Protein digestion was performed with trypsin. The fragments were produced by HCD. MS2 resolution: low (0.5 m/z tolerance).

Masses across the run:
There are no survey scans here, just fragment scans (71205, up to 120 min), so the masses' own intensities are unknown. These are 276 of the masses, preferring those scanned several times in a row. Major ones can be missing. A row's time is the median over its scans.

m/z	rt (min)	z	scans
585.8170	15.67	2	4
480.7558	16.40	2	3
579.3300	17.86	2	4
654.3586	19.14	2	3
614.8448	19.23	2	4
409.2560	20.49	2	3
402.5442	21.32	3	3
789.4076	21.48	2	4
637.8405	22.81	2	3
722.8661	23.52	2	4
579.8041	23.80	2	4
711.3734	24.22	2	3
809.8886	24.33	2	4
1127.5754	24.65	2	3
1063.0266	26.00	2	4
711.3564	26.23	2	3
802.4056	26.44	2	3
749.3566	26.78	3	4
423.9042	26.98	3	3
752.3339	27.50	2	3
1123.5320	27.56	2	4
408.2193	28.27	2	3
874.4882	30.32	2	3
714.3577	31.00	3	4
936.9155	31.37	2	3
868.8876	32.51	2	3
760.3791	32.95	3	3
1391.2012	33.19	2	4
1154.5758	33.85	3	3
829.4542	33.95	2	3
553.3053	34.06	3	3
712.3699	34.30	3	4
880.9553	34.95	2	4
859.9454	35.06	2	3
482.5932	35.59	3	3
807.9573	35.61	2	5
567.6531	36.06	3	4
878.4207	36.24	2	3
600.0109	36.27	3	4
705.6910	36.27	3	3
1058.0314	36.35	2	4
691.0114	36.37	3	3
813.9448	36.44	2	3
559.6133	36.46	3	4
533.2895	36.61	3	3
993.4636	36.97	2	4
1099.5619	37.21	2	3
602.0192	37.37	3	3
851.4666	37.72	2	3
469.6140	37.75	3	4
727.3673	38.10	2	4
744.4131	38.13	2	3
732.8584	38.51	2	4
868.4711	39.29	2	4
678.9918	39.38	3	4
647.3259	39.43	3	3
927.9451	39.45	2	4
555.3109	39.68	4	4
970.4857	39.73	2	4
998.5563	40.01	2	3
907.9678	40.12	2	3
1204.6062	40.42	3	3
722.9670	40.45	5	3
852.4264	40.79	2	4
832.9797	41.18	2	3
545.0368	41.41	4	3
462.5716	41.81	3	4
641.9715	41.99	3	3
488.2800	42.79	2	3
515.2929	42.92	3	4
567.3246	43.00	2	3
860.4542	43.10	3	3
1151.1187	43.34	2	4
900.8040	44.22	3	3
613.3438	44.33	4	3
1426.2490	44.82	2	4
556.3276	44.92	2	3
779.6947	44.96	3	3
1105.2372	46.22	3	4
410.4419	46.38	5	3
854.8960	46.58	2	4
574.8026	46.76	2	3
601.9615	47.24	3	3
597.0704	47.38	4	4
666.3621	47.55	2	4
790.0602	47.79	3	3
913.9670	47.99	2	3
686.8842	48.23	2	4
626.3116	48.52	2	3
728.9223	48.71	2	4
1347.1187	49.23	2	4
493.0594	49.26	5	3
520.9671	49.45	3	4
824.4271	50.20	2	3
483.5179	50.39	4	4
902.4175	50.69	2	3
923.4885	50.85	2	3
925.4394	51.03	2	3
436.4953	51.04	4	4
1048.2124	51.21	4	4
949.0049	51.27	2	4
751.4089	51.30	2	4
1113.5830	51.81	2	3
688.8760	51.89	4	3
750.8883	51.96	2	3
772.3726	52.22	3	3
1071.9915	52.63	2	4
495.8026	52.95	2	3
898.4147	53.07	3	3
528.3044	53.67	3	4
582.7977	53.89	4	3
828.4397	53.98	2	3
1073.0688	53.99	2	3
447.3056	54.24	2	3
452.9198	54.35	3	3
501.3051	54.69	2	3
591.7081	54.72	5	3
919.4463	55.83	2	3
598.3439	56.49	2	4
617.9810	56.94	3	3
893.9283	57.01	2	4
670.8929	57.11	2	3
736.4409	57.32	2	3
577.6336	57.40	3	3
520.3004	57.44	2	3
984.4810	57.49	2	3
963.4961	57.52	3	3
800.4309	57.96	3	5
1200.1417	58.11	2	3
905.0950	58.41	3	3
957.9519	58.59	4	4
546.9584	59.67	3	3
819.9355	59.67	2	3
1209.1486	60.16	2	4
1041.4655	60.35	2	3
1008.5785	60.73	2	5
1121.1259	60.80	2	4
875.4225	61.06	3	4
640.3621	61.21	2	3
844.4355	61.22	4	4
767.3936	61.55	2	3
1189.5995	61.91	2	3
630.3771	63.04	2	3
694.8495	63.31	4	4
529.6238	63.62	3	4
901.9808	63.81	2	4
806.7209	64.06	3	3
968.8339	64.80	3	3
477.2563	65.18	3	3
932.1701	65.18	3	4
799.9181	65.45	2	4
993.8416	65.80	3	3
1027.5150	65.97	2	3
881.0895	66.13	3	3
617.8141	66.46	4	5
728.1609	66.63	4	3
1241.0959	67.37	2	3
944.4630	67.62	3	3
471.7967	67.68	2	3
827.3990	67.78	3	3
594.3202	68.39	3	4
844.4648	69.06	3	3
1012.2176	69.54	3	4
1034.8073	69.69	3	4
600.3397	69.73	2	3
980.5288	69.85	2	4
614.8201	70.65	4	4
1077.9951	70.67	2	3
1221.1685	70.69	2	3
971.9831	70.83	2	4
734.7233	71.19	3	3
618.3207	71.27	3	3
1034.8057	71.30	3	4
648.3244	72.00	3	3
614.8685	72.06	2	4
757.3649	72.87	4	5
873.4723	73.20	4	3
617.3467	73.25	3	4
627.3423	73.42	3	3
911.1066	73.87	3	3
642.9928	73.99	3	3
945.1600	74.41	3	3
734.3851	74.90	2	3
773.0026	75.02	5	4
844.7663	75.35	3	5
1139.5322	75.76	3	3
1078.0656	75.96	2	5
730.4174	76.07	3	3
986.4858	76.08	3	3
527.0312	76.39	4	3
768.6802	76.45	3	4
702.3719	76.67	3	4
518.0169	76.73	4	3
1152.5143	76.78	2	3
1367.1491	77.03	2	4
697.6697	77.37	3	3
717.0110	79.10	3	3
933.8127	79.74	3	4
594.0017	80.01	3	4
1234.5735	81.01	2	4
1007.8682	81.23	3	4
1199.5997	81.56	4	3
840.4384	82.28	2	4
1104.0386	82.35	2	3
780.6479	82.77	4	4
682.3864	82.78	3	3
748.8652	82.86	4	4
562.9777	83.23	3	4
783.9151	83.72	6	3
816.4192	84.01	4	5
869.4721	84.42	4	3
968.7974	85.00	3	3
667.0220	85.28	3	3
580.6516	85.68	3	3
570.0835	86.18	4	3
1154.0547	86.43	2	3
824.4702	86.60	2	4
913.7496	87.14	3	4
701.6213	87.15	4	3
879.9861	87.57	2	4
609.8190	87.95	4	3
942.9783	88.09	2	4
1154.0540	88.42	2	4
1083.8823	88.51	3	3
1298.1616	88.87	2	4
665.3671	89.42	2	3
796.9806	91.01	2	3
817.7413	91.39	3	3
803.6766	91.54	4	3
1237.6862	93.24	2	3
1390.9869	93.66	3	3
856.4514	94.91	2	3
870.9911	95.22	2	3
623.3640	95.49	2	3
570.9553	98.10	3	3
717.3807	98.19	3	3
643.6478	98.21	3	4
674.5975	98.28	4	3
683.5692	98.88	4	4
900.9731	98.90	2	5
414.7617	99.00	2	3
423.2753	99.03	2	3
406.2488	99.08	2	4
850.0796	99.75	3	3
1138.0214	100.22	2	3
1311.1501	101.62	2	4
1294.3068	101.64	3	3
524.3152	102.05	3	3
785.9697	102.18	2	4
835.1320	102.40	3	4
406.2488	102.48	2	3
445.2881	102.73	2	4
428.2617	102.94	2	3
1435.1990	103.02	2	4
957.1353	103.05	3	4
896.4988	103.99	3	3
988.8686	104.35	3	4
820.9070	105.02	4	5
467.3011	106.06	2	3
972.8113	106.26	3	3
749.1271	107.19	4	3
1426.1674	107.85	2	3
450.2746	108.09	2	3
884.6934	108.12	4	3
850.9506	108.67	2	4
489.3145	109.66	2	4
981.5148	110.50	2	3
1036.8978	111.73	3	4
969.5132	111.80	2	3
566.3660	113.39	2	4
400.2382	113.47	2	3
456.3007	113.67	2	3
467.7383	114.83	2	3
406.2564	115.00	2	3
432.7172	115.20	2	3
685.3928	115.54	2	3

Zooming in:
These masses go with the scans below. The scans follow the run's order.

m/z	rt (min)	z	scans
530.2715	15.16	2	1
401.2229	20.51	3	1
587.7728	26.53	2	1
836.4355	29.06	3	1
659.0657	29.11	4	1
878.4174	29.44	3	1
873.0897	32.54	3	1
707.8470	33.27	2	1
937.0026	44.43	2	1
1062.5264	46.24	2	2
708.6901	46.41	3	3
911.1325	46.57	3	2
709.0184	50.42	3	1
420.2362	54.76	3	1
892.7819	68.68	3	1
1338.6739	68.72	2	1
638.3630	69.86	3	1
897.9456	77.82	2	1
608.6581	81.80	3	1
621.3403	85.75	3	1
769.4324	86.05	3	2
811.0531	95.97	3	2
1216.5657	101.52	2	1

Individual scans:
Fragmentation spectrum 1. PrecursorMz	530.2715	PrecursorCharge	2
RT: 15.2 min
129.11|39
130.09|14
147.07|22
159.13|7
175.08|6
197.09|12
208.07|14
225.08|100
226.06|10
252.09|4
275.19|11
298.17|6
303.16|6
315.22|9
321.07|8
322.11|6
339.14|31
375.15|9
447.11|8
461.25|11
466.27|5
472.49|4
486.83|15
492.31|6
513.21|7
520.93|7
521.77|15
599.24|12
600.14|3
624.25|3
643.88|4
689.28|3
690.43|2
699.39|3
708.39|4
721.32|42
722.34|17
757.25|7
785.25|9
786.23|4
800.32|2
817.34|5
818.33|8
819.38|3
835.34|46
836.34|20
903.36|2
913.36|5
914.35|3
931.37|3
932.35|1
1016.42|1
Likeliest peptide: SHNPYWKK (99%)
Labelled peaks: y1-H2O (129.11); y1 (147.07); imm. W (159.13); a2 (197.09); b2-NH3 (208.07); b2 (225.08); y2 (275.19); b3-H2O (321.07); b3 (339.14); y3 (461.25); y7^2 (486.83); b5 (599.24); b5+i (600.14); y4 (624.25); y5 (721.32); y5+i (722.34); a6 (757.25); b6 (785.25); b6+i (786.23); y6-NH3 (818.33); y6-NH3+i (819.38); y6 (835.34); y6+i (836.34); b7 (913.36); b7+i (914.35)

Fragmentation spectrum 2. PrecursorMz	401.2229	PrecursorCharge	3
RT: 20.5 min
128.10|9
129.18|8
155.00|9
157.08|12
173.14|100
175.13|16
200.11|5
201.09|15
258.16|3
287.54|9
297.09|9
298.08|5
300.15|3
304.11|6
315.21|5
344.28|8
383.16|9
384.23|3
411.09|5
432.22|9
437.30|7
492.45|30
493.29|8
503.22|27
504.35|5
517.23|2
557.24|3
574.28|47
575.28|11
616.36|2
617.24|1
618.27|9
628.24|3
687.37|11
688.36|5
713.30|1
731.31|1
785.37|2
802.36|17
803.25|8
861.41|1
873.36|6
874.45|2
Likeliest peptide: SIQADIAAKER (99%)
Labelled peaks: y1-H2O (157.08); a2 (173.14); y1 (175.13); b2 (201.09); b5^2 (258.16); y5^2 (287.54); y2 (304.11); y6^2 (344.28); b4-NH3 (383.16); b4-NH3+i (384.23); y3 (432.22); y8^2 (437.30); y9-H2O^2 (492.45); y4 (503.22); y4+i (504.35); y5-NH3 (557.24); y5 (574.28); y5+i (575.28); b6 (628.24); y6 (687.37); y6+i (688.36); y7 (802.36); y7+i (803.25); y8 (873.36); y8+i (874.45)

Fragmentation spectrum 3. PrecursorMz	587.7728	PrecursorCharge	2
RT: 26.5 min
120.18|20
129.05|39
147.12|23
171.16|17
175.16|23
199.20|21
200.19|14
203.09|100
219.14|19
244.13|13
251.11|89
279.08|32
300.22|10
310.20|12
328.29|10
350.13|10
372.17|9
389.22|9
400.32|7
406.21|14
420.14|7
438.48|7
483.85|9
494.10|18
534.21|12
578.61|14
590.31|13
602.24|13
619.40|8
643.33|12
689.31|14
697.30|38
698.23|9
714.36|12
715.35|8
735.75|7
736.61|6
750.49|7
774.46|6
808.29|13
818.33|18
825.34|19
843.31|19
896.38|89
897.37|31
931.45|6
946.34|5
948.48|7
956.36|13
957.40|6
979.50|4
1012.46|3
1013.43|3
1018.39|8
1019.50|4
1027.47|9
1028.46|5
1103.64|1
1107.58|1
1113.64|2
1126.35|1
Likeliest peptide: FMAQYQQMK (99%)
Labelled peaks: y1-H2O (129.05); y1 (147.12); a2 (251.11); b2 (279.08); b3 (350.13); y3-NH3 (389.22); y3 (406.21); y4 (534.21); prec-H2O^2 (578.61); y5 (697.30); y5+i (698.23); y6-NH3 (808.29); y6 (825.34); y7 (896.38); y8 (1027.47)

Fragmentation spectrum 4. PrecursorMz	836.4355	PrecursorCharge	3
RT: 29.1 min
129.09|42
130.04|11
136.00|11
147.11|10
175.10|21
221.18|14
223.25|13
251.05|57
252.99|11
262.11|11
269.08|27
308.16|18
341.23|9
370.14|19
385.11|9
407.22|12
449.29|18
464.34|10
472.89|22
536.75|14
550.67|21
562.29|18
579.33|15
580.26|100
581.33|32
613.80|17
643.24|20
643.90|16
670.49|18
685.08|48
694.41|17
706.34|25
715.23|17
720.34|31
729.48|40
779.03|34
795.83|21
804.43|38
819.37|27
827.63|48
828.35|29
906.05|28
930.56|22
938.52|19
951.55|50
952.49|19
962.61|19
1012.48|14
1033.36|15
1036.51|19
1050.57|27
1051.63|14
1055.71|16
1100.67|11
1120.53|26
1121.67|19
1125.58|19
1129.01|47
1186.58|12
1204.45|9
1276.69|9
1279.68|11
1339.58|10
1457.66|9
Likeliest peptide: LHGVHQHYQGAGTAVNGTVPLTHI (99%)
Labelled peaks: imm. Y (136.00); b2 (251.05); y2 (269.08); b3 (308.16); y3 (370.14); b4 (407.22); b9^2 (550.67); y5-H2O (562.29); b10^2 (579.33); y5 (580.26); y5+i (581.33); b12^2 (643.24); b14-H2O^2 (720.34); b14^2 (729.48); b15^2 (779.03); y8-H2O (819.37); b18-H2O^2 (906.05); y9 (951.55); y9+i (952.49); y10 (1050.57); y10+i (1051.63); y21^2 (1100.67); y22^2 (1129.01); y13 (1279.68); b14 (1457.66)

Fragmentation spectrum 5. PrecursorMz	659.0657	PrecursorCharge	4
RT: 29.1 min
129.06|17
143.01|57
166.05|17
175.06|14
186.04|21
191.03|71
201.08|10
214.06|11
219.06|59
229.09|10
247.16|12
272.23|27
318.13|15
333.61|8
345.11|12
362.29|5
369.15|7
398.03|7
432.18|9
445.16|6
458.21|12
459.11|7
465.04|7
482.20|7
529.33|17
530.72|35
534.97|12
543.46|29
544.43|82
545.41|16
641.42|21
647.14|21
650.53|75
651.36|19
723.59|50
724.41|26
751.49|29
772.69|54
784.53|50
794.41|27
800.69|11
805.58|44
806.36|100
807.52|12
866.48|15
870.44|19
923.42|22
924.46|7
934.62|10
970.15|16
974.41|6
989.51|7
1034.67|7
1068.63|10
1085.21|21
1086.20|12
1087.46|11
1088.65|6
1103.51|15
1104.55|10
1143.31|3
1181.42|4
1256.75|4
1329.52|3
Likeliest peptide: SMVM(+15.99)TEAQKESTAYHEAGHAIIGR (99%)
Labelled peaks: y1 (175.06); a2 (191.03); b2-H2O (201.08); y2-H2O (214.06); b2 (219.06); b3 (318.13); y6^2 (333.61); y3 (345.11); y7^2 (362.29); y12^3 (432.18); y4 (458.21); b4 (465.04); y5 (529.33); y10^2 (530.72); y7 or y20^3 (723.59); y21^3 (772.69); y8 (794.41); y15^2 (806.36); y16^2 (870.44); y9 (923.42); y9+i (924.46); y17^2 (934.62); y18^2 (970.15); y19^2 (1034.67); y20^2 (1085.21)

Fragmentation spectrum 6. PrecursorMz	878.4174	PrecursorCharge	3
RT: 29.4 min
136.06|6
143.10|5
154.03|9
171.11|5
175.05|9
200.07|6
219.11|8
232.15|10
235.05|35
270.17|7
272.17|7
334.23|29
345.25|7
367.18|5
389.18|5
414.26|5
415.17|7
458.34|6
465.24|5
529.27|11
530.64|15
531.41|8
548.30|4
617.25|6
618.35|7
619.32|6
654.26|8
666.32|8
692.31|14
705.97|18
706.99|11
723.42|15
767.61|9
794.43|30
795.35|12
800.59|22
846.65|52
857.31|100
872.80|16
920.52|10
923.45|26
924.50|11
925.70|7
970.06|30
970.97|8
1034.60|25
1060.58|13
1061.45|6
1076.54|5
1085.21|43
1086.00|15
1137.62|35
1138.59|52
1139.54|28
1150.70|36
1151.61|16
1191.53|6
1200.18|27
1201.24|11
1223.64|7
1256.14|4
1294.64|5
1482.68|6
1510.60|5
The same neutral mass as scan 5, in a different charge state and at about the same time. A modification may sit on another residue here, which would move the fragments between the two sites. Shared peaks include that scan's y4, y5, y8, y9, y10^2, y18^2, y19^2 and y20^2.
Likeliest peptide: SM(+15.99)VMTEAQKESTAYHEAGHAIIGR (99%)
Labelled peaks: imm. Y (136.06); y1 (175.05); y2 (232.15); b2 (235.05); b3 (334.23); y3 (345.25); y4 (458.34); b4 (465.24); y5 (529.27); y10^2 (530.64); b5-H2O (548.30); y6 (666.32); b13^2 (705.97); y7 (723.42); y21^3 (767.61); y8 (794.43); y8+i (795.35); y22^3 (800.59); prec-H2O^3 (872.80); b16^2 (920.52); y9 (923.45); y9+i (924.50); y18^2 (970.06); y19^2 (1034.60); y10 (1060.58); y10+i (1061.45); y20^2 (1085.21); y21^2 (1150.70); y22^2 (1200.18); y11 (1223.64); y12 (1294.64); y14 (1482.68)

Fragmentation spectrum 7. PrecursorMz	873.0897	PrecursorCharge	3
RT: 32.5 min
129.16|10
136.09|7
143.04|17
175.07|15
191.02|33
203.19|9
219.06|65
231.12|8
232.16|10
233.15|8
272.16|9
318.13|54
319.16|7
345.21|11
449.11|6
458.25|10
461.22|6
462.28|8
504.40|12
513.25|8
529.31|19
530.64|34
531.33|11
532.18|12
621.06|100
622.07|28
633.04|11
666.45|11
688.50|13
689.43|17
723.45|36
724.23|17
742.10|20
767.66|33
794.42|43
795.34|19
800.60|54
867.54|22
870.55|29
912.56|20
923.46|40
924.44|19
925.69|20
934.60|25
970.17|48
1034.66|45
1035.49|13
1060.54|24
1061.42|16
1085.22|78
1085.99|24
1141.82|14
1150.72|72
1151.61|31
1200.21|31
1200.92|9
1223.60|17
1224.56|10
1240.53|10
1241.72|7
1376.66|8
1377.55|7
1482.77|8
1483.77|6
Compared with scan 6, this peptide measures about 15.98 Da lighter. The peaks in common include that scan's y14, y18^2, y19^2, y20^2, y21^2, y21^3, y22^2 and y22^3. Shifted by that mass, divided by the ion's charge: scan 6's b2 to 219.06, b3 to 318.13, b4 to 449.11, b16^2 to 912.56.
Likeliest peptide: SMVMTEAQKESTAYHEAGHAIIGR (99%)
Labelled peaks: imm. Y (136.09); y1 (175.07); a2 (191.02); b2 (219.06); y2 (232.16); b3 (318.13); y3 (345.21); b4 (449.11); y4 (458.25); y9^2 (462.28); y5 (529.31); b5-H2O (532.18); y6 (666.45); y7 (723.45); y14^2 (742.10); y21^3 (767.66); y8 (794.42); y8+i (795.34); y22^3 (800.60); y16^2 (870.55); b16^2 (912.56); y9 (923.46); y9+i (924.44); y17-H2O^2 (925.69); y17^2 (934.60); y18^2 (970.17); y19^2 (1034.66); y10 (1060.54); y10+i (1061.42); y20^2 (1085.22); y21^2 (1150.72); y22^2 (1200.21); y11 (1223.60); y11+i (1224.56); b13-H2O (1376.66); y14 (1482.77); y14+i (1483.77)

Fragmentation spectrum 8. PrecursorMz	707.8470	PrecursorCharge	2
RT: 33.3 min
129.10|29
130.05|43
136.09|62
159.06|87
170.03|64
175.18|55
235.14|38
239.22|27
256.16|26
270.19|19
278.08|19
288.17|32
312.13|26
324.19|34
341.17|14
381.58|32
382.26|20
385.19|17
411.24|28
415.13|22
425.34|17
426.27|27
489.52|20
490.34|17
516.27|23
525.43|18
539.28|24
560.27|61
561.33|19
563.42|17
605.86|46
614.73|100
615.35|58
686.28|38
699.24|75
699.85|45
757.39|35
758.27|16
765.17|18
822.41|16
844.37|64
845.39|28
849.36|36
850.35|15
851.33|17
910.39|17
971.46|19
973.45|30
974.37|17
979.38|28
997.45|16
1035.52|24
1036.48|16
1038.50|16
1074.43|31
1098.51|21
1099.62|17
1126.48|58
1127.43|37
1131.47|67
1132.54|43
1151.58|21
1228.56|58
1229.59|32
Likeliest peptide: WPGTESAFQVHR (99%)
Labelled peaks: y1 (175.18); a2 (256.16); y2 (312.13); b3 (341.17); y3 (411.24); y4 (539.28); y11^2 (614.73); y5 (686.28); y6 (757.39); y6+i (758.27); y7 (844.37); y7+i (845.39); y8 (973.45); y8+i (974.37); y9 (1074.43); y10 (1131.47); y10+i (1132.54); y11 (1228.56); y11+i (1229.59)

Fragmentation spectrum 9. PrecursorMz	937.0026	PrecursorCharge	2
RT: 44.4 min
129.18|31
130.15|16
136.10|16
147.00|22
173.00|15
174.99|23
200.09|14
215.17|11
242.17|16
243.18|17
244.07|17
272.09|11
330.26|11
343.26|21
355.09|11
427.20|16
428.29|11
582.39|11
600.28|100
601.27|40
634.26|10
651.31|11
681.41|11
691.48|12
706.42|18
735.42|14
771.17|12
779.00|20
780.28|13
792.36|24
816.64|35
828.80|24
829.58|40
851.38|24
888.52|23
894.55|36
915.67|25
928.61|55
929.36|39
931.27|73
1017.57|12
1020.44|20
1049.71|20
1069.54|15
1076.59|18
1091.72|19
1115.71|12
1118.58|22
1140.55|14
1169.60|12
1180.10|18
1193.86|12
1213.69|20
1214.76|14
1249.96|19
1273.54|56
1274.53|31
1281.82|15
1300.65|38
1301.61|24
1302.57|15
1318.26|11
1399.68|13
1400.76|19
Likeliest peptide: LQTMVSHFTIDPSRIK (99%)
Labelled peaks: y1-H2O (129.18); y1 (147.00); b2 or y2-H2O (242.17); y2-NH3 (243.18); b3 (343.26); y5-H2O (582.39); y5 (600.28); y5+i (601.27); b7-NH3 (780.28); y14^2 (816.64); y9 (1076.59); b10-H2O (1140.55); y10 (1213.69); y10+i (1214.76); b11 (1273.54); b11+i (1274.53); y11 (1300.65); y11+i (1301.61); y12 (1399.68)

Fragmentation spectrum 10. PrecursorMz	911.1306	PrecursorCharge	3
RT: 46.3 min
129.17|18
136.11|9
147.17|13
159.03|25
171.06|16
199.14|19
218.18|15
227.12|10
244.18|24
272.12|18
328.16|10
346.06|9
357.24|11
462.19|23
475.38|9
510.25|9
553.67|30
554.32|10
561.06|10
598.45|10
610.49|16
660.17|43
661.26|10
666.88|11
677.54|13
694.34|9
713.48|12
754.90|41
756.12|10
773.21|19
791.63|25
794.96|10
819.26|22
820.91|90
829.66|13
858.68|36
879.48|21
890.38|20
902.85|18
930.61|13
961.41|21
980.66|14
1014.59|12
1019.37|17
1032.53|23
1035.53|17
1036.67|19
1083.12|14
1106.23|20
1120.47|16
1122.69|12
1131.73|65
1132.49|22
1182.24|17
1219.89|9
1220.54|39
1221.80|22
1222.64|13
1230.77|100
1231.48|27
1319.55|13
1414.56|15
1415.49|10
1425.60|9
Likeliest peptide: SALPTPHEIRNHLDDYVIGQEQAK (99%)
Labelled peaks: imm. Y (136.11); y1 (147.17); b2 (159.03); y2 (218.18); a3 (244.18); b3 (272.12); y3-H2O (328.16); y3 (346.06); y4 (475.38); y6 (660.17); y6+i (661.26); b12^2 (677.54); y19^3 (754.90); y7 (773.21); b14^2 (791.63); y21^3 (820.91); y22^3 (858.68); b16^2 (930.61); y17^2 (1014.59); y9 (1035.53); b18^2 (1036.67); y18^2 (1083.12); y19^2 (1131.73); y20^2 (1182.24); y21^2 (1230.77)

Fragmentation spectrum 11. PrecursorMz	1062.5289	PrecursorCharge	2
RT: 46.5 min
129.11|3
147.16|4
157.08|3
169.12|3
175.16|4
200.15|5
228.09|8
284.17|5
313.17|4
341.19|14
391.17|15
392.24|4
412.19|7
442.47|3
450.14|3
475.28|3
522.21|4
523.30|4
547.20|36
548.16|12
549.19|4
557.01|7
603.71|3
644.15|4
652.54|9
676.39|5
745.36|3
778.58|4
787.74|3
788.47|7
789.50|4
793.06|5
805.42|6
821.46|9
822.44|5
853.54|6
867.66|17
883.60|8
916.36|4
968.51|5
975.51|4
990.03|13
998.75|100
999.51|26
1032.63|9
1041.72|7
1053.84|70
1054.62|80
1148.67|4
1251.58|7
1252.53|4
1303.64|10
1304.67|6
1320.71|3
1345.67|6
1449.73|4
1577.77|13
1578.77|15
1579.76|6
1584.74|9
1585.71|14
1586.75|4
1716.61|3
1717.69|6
Likeliest peptide: RFQDEEVQRDVSIMPFK (99%)
Labelled peaks: y1 (147.16); y3 (391.17); y3+i (392.24); y4 (522.21); b4 (547.20); b4+i (548.16); b10^2 (652.54); b5 (676.39); b6-NH3 (788.47); b6 (805.42); y7 (821.46); y7+i (822.44); b14^2 (867.66); b8 (1032.63); prec-H2O^2 (1053.84); b10 (1303.64); b10+i (1304.67); y13 (1577.77); y13+i (1578.77); b13-H2O (1584.74); b13-NH3 (1585.71); b13-NH3+i (1586.75)

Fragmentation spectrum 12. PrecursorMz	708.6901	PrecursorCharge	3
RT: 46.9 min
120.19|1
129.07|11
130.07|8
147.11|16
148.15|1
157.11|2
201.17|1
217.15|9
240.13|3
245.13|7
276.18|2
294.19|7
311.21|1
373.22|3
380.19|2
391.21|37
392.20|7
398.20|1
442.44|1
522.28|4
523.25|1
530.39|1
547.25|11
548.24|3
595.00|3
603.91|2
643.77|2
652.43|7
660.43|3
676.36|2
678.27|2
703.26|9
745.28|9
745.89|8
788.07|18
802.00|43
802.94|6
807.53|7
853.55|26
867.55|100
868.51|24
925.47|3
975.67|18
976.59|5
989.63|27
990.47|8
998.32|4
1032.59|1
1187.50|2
Same neutral mass as scan 11, at another charge and at about the same time. The peaks in common include that scan's b4, b5, b10^2, b14^2, y1, y3 and y4.
Likeliest peptide: RFQDEEVQRDVSIMPFK (99%)
Labelled peaks: a1 or y1-H2O (129.07); y1 (147.11); y2 (294.19); y3-H2O (373.22); y3 (391.21); y3+i (392.20); y4 (522.28); y4+i (523.25); b4 (547.25); b4+i (548.24); b9^2 (595.00); b10^2 (652.43); y11^2 (660.43); b5 (676.36); b12^2 (745.28); b13^2 (802.00); b14^2 (867.55); y16-H2O^2 (975.67); b16^2 (989.63)

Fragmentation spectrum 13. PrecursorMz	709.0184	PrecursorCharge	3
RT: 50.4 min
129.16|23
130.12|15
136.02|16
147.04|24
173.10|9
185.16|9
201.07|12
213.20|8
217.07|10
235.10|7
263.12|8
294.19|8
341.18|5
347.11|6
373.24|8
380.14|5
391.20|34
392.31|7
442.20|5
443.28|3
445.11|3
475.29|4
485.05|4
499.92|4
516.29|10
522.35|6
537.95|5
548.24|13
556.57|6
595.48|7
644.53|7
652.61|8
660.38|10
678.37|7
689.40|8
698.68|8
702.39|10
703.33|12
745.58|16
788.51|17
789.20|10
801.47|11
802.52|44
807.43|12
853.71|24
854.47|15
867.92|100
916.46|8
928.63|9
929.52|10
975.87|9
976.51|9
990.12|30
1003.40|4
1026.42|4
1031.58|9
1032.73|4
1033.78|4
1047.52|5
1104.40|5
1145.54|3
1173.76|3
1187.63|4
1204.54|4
Relative to scan 12, this peptide measures about 0.98 Da heavier. Recurring here: that scan's b9^2, b14^2, b16^2, y1, y2, y3 and y4.
Likeliest peptide: RFQ(+0.98)DEEVQRDVSIMPFK (95%)
Labelled peaks: a1 or y1-H2O (129.16); y1 (147.04); b3^2 (217.07); y2 (294.19); y3-H2O (373.24); y3 (391.20); y3+i (392.31); y4 (522.35); y9-H2O^2 (537.95); b4 (548.24); b9^2 (595.48); b11^2 (702.39); prec-H2O^3 (703.33); b6-NH3 or y13^2 (789.20); b13^2 (802.52); b14^2 (867.92); b15^2 (916.46); b16^2 (990.12)

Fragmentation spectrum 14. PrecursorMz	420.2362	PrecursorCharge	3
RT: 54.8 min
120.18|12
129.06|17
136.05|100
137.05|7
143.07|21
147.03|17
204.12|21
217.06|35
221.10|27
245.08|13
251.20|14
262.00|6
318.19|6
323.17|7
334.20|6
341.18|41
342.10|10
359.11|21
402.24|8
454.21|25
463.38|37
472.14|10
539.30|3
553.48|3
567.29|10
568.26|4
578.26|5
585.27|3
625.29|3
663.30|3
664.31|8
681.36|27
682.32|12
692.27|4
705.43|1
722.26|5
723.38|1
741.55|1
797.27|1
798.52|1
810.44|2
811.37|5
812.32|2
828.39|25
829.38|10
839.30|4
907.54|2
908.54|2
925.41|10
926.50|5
Likeliest peptide: YGLPFNILHGK (99%)
Labelled peaks: imm. F (120.18); y1-H2O (129.06); imm. Y (136.05); y1 (147.03); y2 (204.12); b2 (221.10); y3-H2O (323.17); b3 (334.20); y3 (341.18); y4 (454.21); y8^2 (463.38); y10-H2O^2 (539.30); y5 (567.29); y5+i (568.26); b5 (578.26); y6 (681.36); y6+i (682.32); b6 (692.27); y7-NH3 (811.37); y7-NH3+i (812.32); y7 (828.39); y7+i (829.38); y8 (925.41); y8+i (926.50)

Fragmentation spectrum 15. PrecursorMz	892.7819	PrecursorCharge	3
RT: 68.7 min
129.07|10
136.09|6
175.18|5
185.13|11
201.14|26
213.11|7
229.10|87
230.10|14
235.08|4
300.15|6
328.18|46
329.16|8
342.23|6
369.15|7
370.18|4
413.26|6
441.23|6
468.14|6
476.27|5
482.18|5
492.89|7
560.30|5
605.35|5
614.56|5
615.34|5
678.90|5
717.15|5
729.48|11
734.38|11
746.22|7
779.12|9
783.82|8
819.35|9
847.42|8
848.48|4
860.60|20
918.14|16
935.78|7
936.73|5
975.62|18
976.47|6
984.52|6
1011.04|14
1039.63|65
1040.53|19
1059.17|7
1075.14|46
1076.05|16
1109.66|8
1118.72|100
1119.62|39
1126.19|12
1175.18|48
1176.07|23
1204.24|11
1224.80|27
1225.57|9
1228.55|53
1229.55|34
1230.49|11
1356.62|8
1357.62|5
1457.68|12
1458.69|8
Likeliest peptide: VEVLSAGADDYVTKPFHIEEVMAR (99%)
Labelled peaks: imm. Y (136.09); y1 (175.18); a2 (201.14); b2 (229.10); b3 (328.18); a4 (413.26); b4 (441.23); y4 (476.27); y8^2 (492.89); y5 (605.35); y11^2 (678.90); y12^2 (729.48); y6 (734.38); y20^3 (746.22); y13^2 (779.12); y21^3 (783.82); y7 (847.42); y7+i (848.48); y14^2 (860.60); y15^2 (918.14); y16^2 (975.62); y8 (984.52); y17^2 (1011.04); y18^2 (1039.63); y19^2 (1075.14); y20-H2O^2 (1109.66); y20^2 (1118.72); y21^2 (1175.18); y22^2 (1224.80); y10 (1228.55); y10+i (1229.55); y11 (1356.62); y11+i (1357.62); y12 (1457.68); y12+i (1458.69)

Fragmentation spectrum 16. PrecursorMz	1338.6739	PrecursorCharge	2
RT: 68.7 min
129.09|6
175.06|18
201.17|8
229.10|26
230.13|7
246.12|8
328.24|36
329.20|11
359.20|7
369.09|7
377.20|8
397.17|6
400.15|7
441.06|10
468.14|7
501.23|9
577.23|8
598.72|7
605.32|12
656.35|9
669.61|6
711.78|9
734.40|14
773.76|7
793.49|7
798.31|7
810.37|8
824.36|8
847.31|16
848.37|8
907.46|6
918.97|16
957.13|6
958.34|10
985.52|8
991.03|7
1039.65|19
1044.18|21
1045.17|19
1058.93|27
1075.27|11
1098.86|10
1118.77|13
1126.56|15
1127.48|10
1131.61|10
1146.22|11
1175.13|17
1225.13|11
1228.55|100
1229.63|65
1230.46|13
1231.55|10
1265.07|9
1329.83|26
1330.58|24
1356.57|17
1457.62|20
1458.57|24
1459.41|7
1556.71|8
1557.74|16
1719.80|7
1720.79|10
The same neutral mass as scan 15, in a different charge state and at about the same time. Recurring here: scan 15's y7, y10, y11, y12, y18^2, y19^2, y20^2 and y21^2.
Likeliest peptide: VEVLSAGADDYVTKPFHIEEVMAR (99%)
Labelled peaks: y1 (175.06); a2 (201.17); b2 (229.10); y2 (246.12); b3 (328.24); y3-H2O (359.20); y3 (377.20); b4 (441.06); y5 (605.32); b7 (656.35); y6 (734.40); b9-H2O (824.36); y7 (847.31); y7+i (848.37); y18^2 (1039.65); y19^2 (1075.27); y20^2 (1118.77); y9 (1131.61); y21^2 (1175.13); y10 (1228.55); y10+i (1229.63); prec-H2O^2 (1329.83); y11 (1356.57); y12 (1457.62); y13 (1556.71); y14 (1719.80)

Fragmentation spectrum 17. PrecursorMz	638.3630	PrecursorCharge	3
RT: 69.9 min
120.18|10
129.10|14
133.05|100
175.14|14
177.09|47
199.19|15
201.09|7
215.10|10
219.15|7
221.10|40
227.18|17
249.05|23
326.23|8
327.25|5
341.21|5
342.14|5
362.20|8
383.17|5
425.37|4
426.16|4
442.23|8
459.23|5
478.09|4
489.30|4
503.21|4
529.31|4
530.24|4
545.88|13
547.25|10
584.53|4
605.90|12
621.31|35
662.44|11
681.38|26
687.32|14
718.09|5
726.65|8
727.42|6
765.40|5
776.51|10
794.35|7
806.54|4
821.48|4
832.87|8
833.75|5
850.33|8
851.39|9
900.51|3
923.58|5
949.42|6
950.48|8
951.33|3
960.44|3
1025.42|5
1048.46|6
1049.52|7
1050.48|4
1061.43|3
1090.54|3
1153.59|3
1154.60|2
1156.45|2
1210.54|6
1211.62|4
Likeliest peptide: TFLVEIGTEELPPKALR (99%)
Labelled peaks: imm. F (120.18); y1 (175.14); a2 (221.10); b2 (249.05); b3 (362.20); y5 (584.53); y11^2 (605.90); y12^2 (662.44); y6 (681.38); y14^2 or y7-H2O (776.51); y7 (794.35); y15^2 (832.87); y8 (923.58); y10 (1153.59); y10+i (1154.60); y11 (1210.54); y11+i (1211.62)

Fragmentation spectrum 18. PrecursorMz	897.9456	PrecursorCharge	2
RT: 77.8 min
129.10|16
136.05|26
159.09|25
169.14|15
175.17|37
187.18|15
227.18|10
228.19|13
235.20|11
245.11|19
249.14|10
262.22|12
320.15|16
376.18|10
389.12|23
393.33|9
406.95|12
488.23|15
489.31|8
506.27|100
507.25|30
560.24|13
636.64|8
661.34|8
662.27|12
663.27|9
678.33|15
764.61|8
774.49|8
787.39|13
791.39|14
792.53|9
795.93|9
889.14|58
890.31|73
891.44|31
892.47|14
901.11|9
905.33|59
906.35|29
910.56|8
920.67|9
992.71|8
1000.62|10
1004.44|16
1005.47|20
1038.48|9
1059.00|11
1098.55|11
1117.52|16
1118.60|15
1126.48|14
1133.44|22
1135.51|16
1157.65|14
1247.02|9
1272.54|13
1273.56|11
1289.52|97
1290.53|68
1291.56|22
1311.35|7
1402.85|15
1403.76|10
Likeliest peptide: (+27.99)-YGASVRQDVLGDLMSR (90%)
Labelled peaks: imm. Y (136.05); y1 (175.17); y2-NH3 (245.11); b2 (249.14); y2 (262.22); b3 (320.15); y3-NH3 (376.18); b4-H2O (389.12); y3 (393.33); b4 (406.95); b5-H2O or y4-H2O (488.23); y4 or b5 (506.27); y6-NH3 (661.34); b6 (662.27); y6 (678.33); y14-H2O^2 (764.61); y7 (791.39); y7+i (792.53); prec-H2O^2 (889.14); y8 (890.31); y8+i (891.44); b8 (905.33); b8+i (906.35); b9 (1004.44); y9 (1005.47); b10 (1117.52); y10 (1133.44); b11-NH3 (1157.65); b12-NH3 or y11-NH3 (1272.54); y11 or b12 (1289.52); b13 (1402.85); b13+i (1403.76)

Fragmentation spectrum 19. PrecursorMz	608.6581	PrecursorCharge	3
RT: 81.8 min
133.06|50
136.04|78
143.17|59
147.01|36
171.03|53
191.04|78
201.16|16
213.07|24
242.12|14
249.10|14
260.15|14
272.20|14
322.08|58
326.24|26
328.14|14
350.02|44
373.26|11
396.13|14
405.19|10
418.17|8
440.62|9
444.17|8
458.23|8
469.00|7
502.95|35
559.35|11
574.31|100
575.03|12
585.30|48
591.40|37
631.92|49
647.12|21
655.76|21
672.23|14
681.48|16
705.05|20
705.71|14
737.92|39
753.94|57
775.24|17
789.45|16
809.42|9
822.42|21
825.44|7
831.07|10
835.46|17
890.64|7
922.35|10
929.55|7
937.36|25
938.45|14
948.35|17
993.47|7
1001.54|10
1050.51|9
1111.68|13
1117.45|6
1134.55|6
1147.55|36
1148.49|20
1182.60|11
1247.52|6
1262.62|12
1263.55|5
Likeliest peptide: YWLVDPLDGTKEFIK (99%)
Labelled peaks: imm. Y (136.04); y1 (147.01); y2-H2O (242.12); y2 (260.15); a2 (322.08); b2 (350.02); b7^2 (444.17); y8^2 (469.00); y10^2 (574.31); y11^2 (631.92); y12-H2O^2 (672.23); y12^2 (681.48); y13^2 (737.92); y7 (822.42); y14^2 (831.07); y8 (937.36); y8+i (938.45); y9 (1050.51); y10 (1147.55); y10+i (1148.49); y11 (1262.62); y11+i (1263.55)

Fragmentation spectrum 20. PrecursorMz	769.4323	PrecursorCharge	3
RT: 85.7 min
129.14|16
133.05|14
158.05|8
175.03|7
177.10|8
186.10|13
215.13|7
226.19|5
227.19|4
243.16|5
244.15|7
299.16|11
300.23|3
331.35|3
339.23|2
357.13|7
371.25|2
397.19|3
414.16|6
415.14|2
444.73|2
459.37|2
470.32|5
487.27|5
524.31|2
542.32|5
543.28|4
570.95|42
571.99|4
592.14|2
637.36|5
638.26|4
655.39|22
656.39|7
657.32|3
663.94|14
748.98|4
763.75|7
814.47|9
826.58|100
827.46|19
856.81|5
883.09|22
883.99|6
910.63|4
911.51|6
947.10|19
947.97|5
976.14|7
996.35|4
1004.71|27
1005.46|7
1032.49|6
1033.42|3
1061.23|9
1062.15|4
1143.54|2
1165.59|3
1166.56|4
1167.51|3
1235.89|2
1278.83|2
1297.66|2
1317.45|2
Likeliest peptide: NALDKIPLDADLRAAIELAQR (90%)
Labelled peaks: a2 or y1-NH3 (158.05); y1 (175.03); b2 (186.10); y4^2 (244.15); b3 (299.16); b4-NH3 (397.19); b4 (414.16); b4+i (415.14); y4-NH3 (470.32); y4 (487.27); b5-H2O (524.31); b5 (542.32); y10^2 (570.95); b6-H2O (637.36); b6 (655.39); b6+i (656.39); y12^2 (663.94); y15^2 (826.58); y16^2 (883.09); b17^2 (910.63); y17^2 (947.10); y18^2 (1004.71); y19^2 (1061.23); b11 (1166.56); b11+i (1167.51)

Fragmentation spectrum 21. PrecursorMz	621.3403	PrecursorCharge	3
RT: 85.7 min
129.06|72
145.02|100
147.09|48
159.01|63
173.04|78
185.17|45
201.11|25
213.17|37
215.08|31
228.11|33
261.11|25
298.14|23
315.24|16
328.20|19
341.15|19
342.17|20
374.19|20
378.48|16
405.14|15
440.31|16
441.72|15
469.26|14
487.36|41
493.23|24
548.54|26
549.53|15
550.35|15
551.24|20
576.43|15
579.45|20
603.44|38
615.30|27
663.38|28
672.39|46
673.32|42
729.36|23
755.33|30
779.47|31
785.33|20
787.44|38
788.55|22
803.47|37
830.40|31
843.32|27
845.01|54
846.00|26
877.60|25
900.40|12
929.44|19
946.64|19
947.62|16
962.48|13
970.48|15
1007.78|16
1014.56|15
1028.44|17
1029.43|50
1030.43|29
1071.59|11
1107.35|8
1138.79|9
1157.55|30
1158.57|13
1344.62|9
Likeliest peptide: TAMTLWKEINWLNLK selected as M+1 (99%)
Labelled peaks: y1-H2O (129.06); a2 (145.02); y1 (147.09); imm. W (159.01); b2 (173.04); y3 (374.19); b4 (405.14); y4-H2O (469.26); y4 (487.36); y9^2 (579.45); prec-H2O^3 (615.30); y10-H2O^2 (663.38); y10^2 (672.39); y5 (673.32); y11^2 (729.36); y12^2 (779.47); y6 (787.44); y6+i (788.55); y13^2 (845.01); y7 (900.40); y8 (1029.43); y8+i (1030.43); y9 (1157.55); y9+i (1158.57)

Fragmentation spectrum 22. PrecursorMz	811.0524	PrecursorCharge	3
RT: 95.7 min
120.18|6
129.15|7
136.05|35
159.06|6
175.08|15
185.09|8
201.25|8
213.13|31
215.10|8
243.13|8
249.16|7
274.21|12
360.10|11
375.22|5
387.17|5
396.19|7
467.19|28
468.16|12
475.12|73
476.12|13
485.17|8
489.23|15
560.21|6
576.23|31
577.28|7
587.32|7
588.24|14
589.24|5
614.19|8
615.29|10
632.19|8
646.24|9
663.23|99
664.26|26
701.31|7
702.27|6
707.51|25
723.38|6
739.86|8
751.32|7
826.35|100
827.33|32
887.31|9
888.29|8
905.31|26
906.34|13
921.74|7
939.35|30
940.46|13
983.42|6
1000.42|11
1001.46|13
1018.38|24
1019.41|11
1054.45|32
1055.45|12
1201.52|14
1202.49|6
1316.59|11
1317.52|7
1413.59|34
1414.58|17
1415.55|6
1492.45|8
Likeliest peptide: ELGNAFSADIPDFDLYSSNTVR (99%)
Labelled peaks: imm. F (120.18); imm. Y (136.05); y1 (175.08); a2 (215.10); b2 (243.13); y2 (274.21); b7^2 (360.10); y3 (375.22); b4-H2O (396.19); b5-H2O (467.19); b5 (485.17); y4 (489.23); y5 (576.23); y5+i (577.28); b6-H2O (614.19); b6-NH3 (615.29); b6 (632.19); y6-NH3 (646.24); y6 (663.23); y6+i (664.26); b7-H2O (701.31); y12^2 (707.51); y7 (826.35); y7+i (827.33); b9-H2O (887.31); b9 (905.31); b9+i (906.34); y8 (939.35); y8+i (940.46); b10-H2O or y18-H2O^2 (1000.42); b10 (1018.38); b10+i (1019.41); y9 (1054.45); y9+i (1055.45); y10 (1201.52); y10+i (1202.49); y11 (1316.59); y11+i (1317.52); y12 (1413.59); y12+i (1414.58); b14 (1492.45)

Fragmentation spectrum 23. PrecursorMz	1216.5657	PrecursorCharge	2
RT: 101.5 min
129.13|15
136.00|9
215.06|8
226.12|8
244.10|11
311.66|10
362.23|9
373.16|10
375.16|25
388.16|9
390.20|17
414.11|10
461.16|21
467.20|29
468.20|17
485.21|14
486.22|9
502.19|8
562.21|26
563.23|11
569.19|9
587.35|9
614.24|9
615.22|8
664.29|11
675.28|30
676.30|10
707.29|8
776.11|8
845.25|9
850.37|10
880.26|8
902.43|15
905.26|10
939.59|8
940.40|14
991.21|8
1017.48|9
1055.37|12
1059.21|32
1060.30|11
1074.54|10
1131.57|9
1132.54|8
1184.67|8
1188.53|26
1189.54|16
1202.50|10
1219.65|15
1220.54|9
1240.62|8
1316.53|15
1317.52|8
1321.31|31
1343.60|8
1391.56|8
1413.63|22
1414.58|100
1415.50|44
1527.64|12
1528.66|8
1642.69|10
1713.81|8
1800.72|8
Against scan 22, this peptide measures about 0.98 Da heavier. Shared peaks include scan 22's b5, b9 and y3.
Likeliest peptide: ELGNAFSADIPDFDLYSSN(+0.98)TVR (95%)
Labelled peaks: imm. Y (136.00); a2 (215.06); y3 (375.16); b4 (414.11); b5-H2O (467.20); b5 (485.21); b6-H2O (614.24); y6 (664.29); b9 (905.26); y8 (940.40); y9 (1055.37); y10 (1202.50); y12 (1414.58); y12+i (1415.50); y13 (1527.64); y13+i (1528.66); y14 (1642.69); y15 (1713.81); y16 (1800.72)

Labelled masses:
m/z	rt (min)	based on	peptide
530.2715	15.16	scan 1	SHNPYWKK
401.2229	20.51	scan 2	SIQADIAAKER
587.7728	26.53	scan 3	FMAQYQQMK
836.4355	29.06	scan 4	LHGVHQHYQGAGTAVNGTVPLTHI
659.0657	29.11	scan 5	SMVM(+15.99)TEAQKESTAYHEAGHAIIGR
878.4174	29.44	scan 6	SM(+15.99)VMTEAQKESTAYHEAGHAIIGR
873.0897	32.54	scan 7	SMVMTEAQKESTAYHEAGHAIIGR
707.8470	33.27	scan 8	WPGTESAFQVHR
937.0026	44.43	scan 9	LQTMVSHFTIDPSRIK
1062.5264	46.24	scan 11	RFQDEEVQRDVSIMPFK
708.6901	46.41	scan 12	RFQDEEVQRDVSIMPFK
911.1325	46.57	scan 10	SALPTPHEIRNHLDDYVIGQEQAK
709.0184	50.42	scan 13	RFQ(+0.98)DEEVQRDVSIMPFK
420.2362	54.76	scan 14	YGLPFNILHGK
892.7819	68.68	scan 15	VEVLSAGADDYVTKPFHIEEVMAR
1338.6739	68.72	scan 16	VEVLSAGADDYVTKPFHIEEVMAR
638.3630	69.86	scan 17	TFLVEIGTEELPPKALR
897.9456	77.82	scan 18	(+27.99)-YGASVRQDVLGDLMSR
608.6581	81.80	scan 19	YWLVDPLDGTKEFIK
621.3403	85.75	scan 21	TAMTLWKEINWLNLK selected as M+1
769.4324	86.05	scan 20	NALDKIPLDADLRAAIELAQR
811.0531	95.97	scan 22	ELGNAFSADIPDFDLYSSNTVR
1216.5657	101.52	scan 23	ELGNAFSADIPDFDLYSSN(+0.98)TVR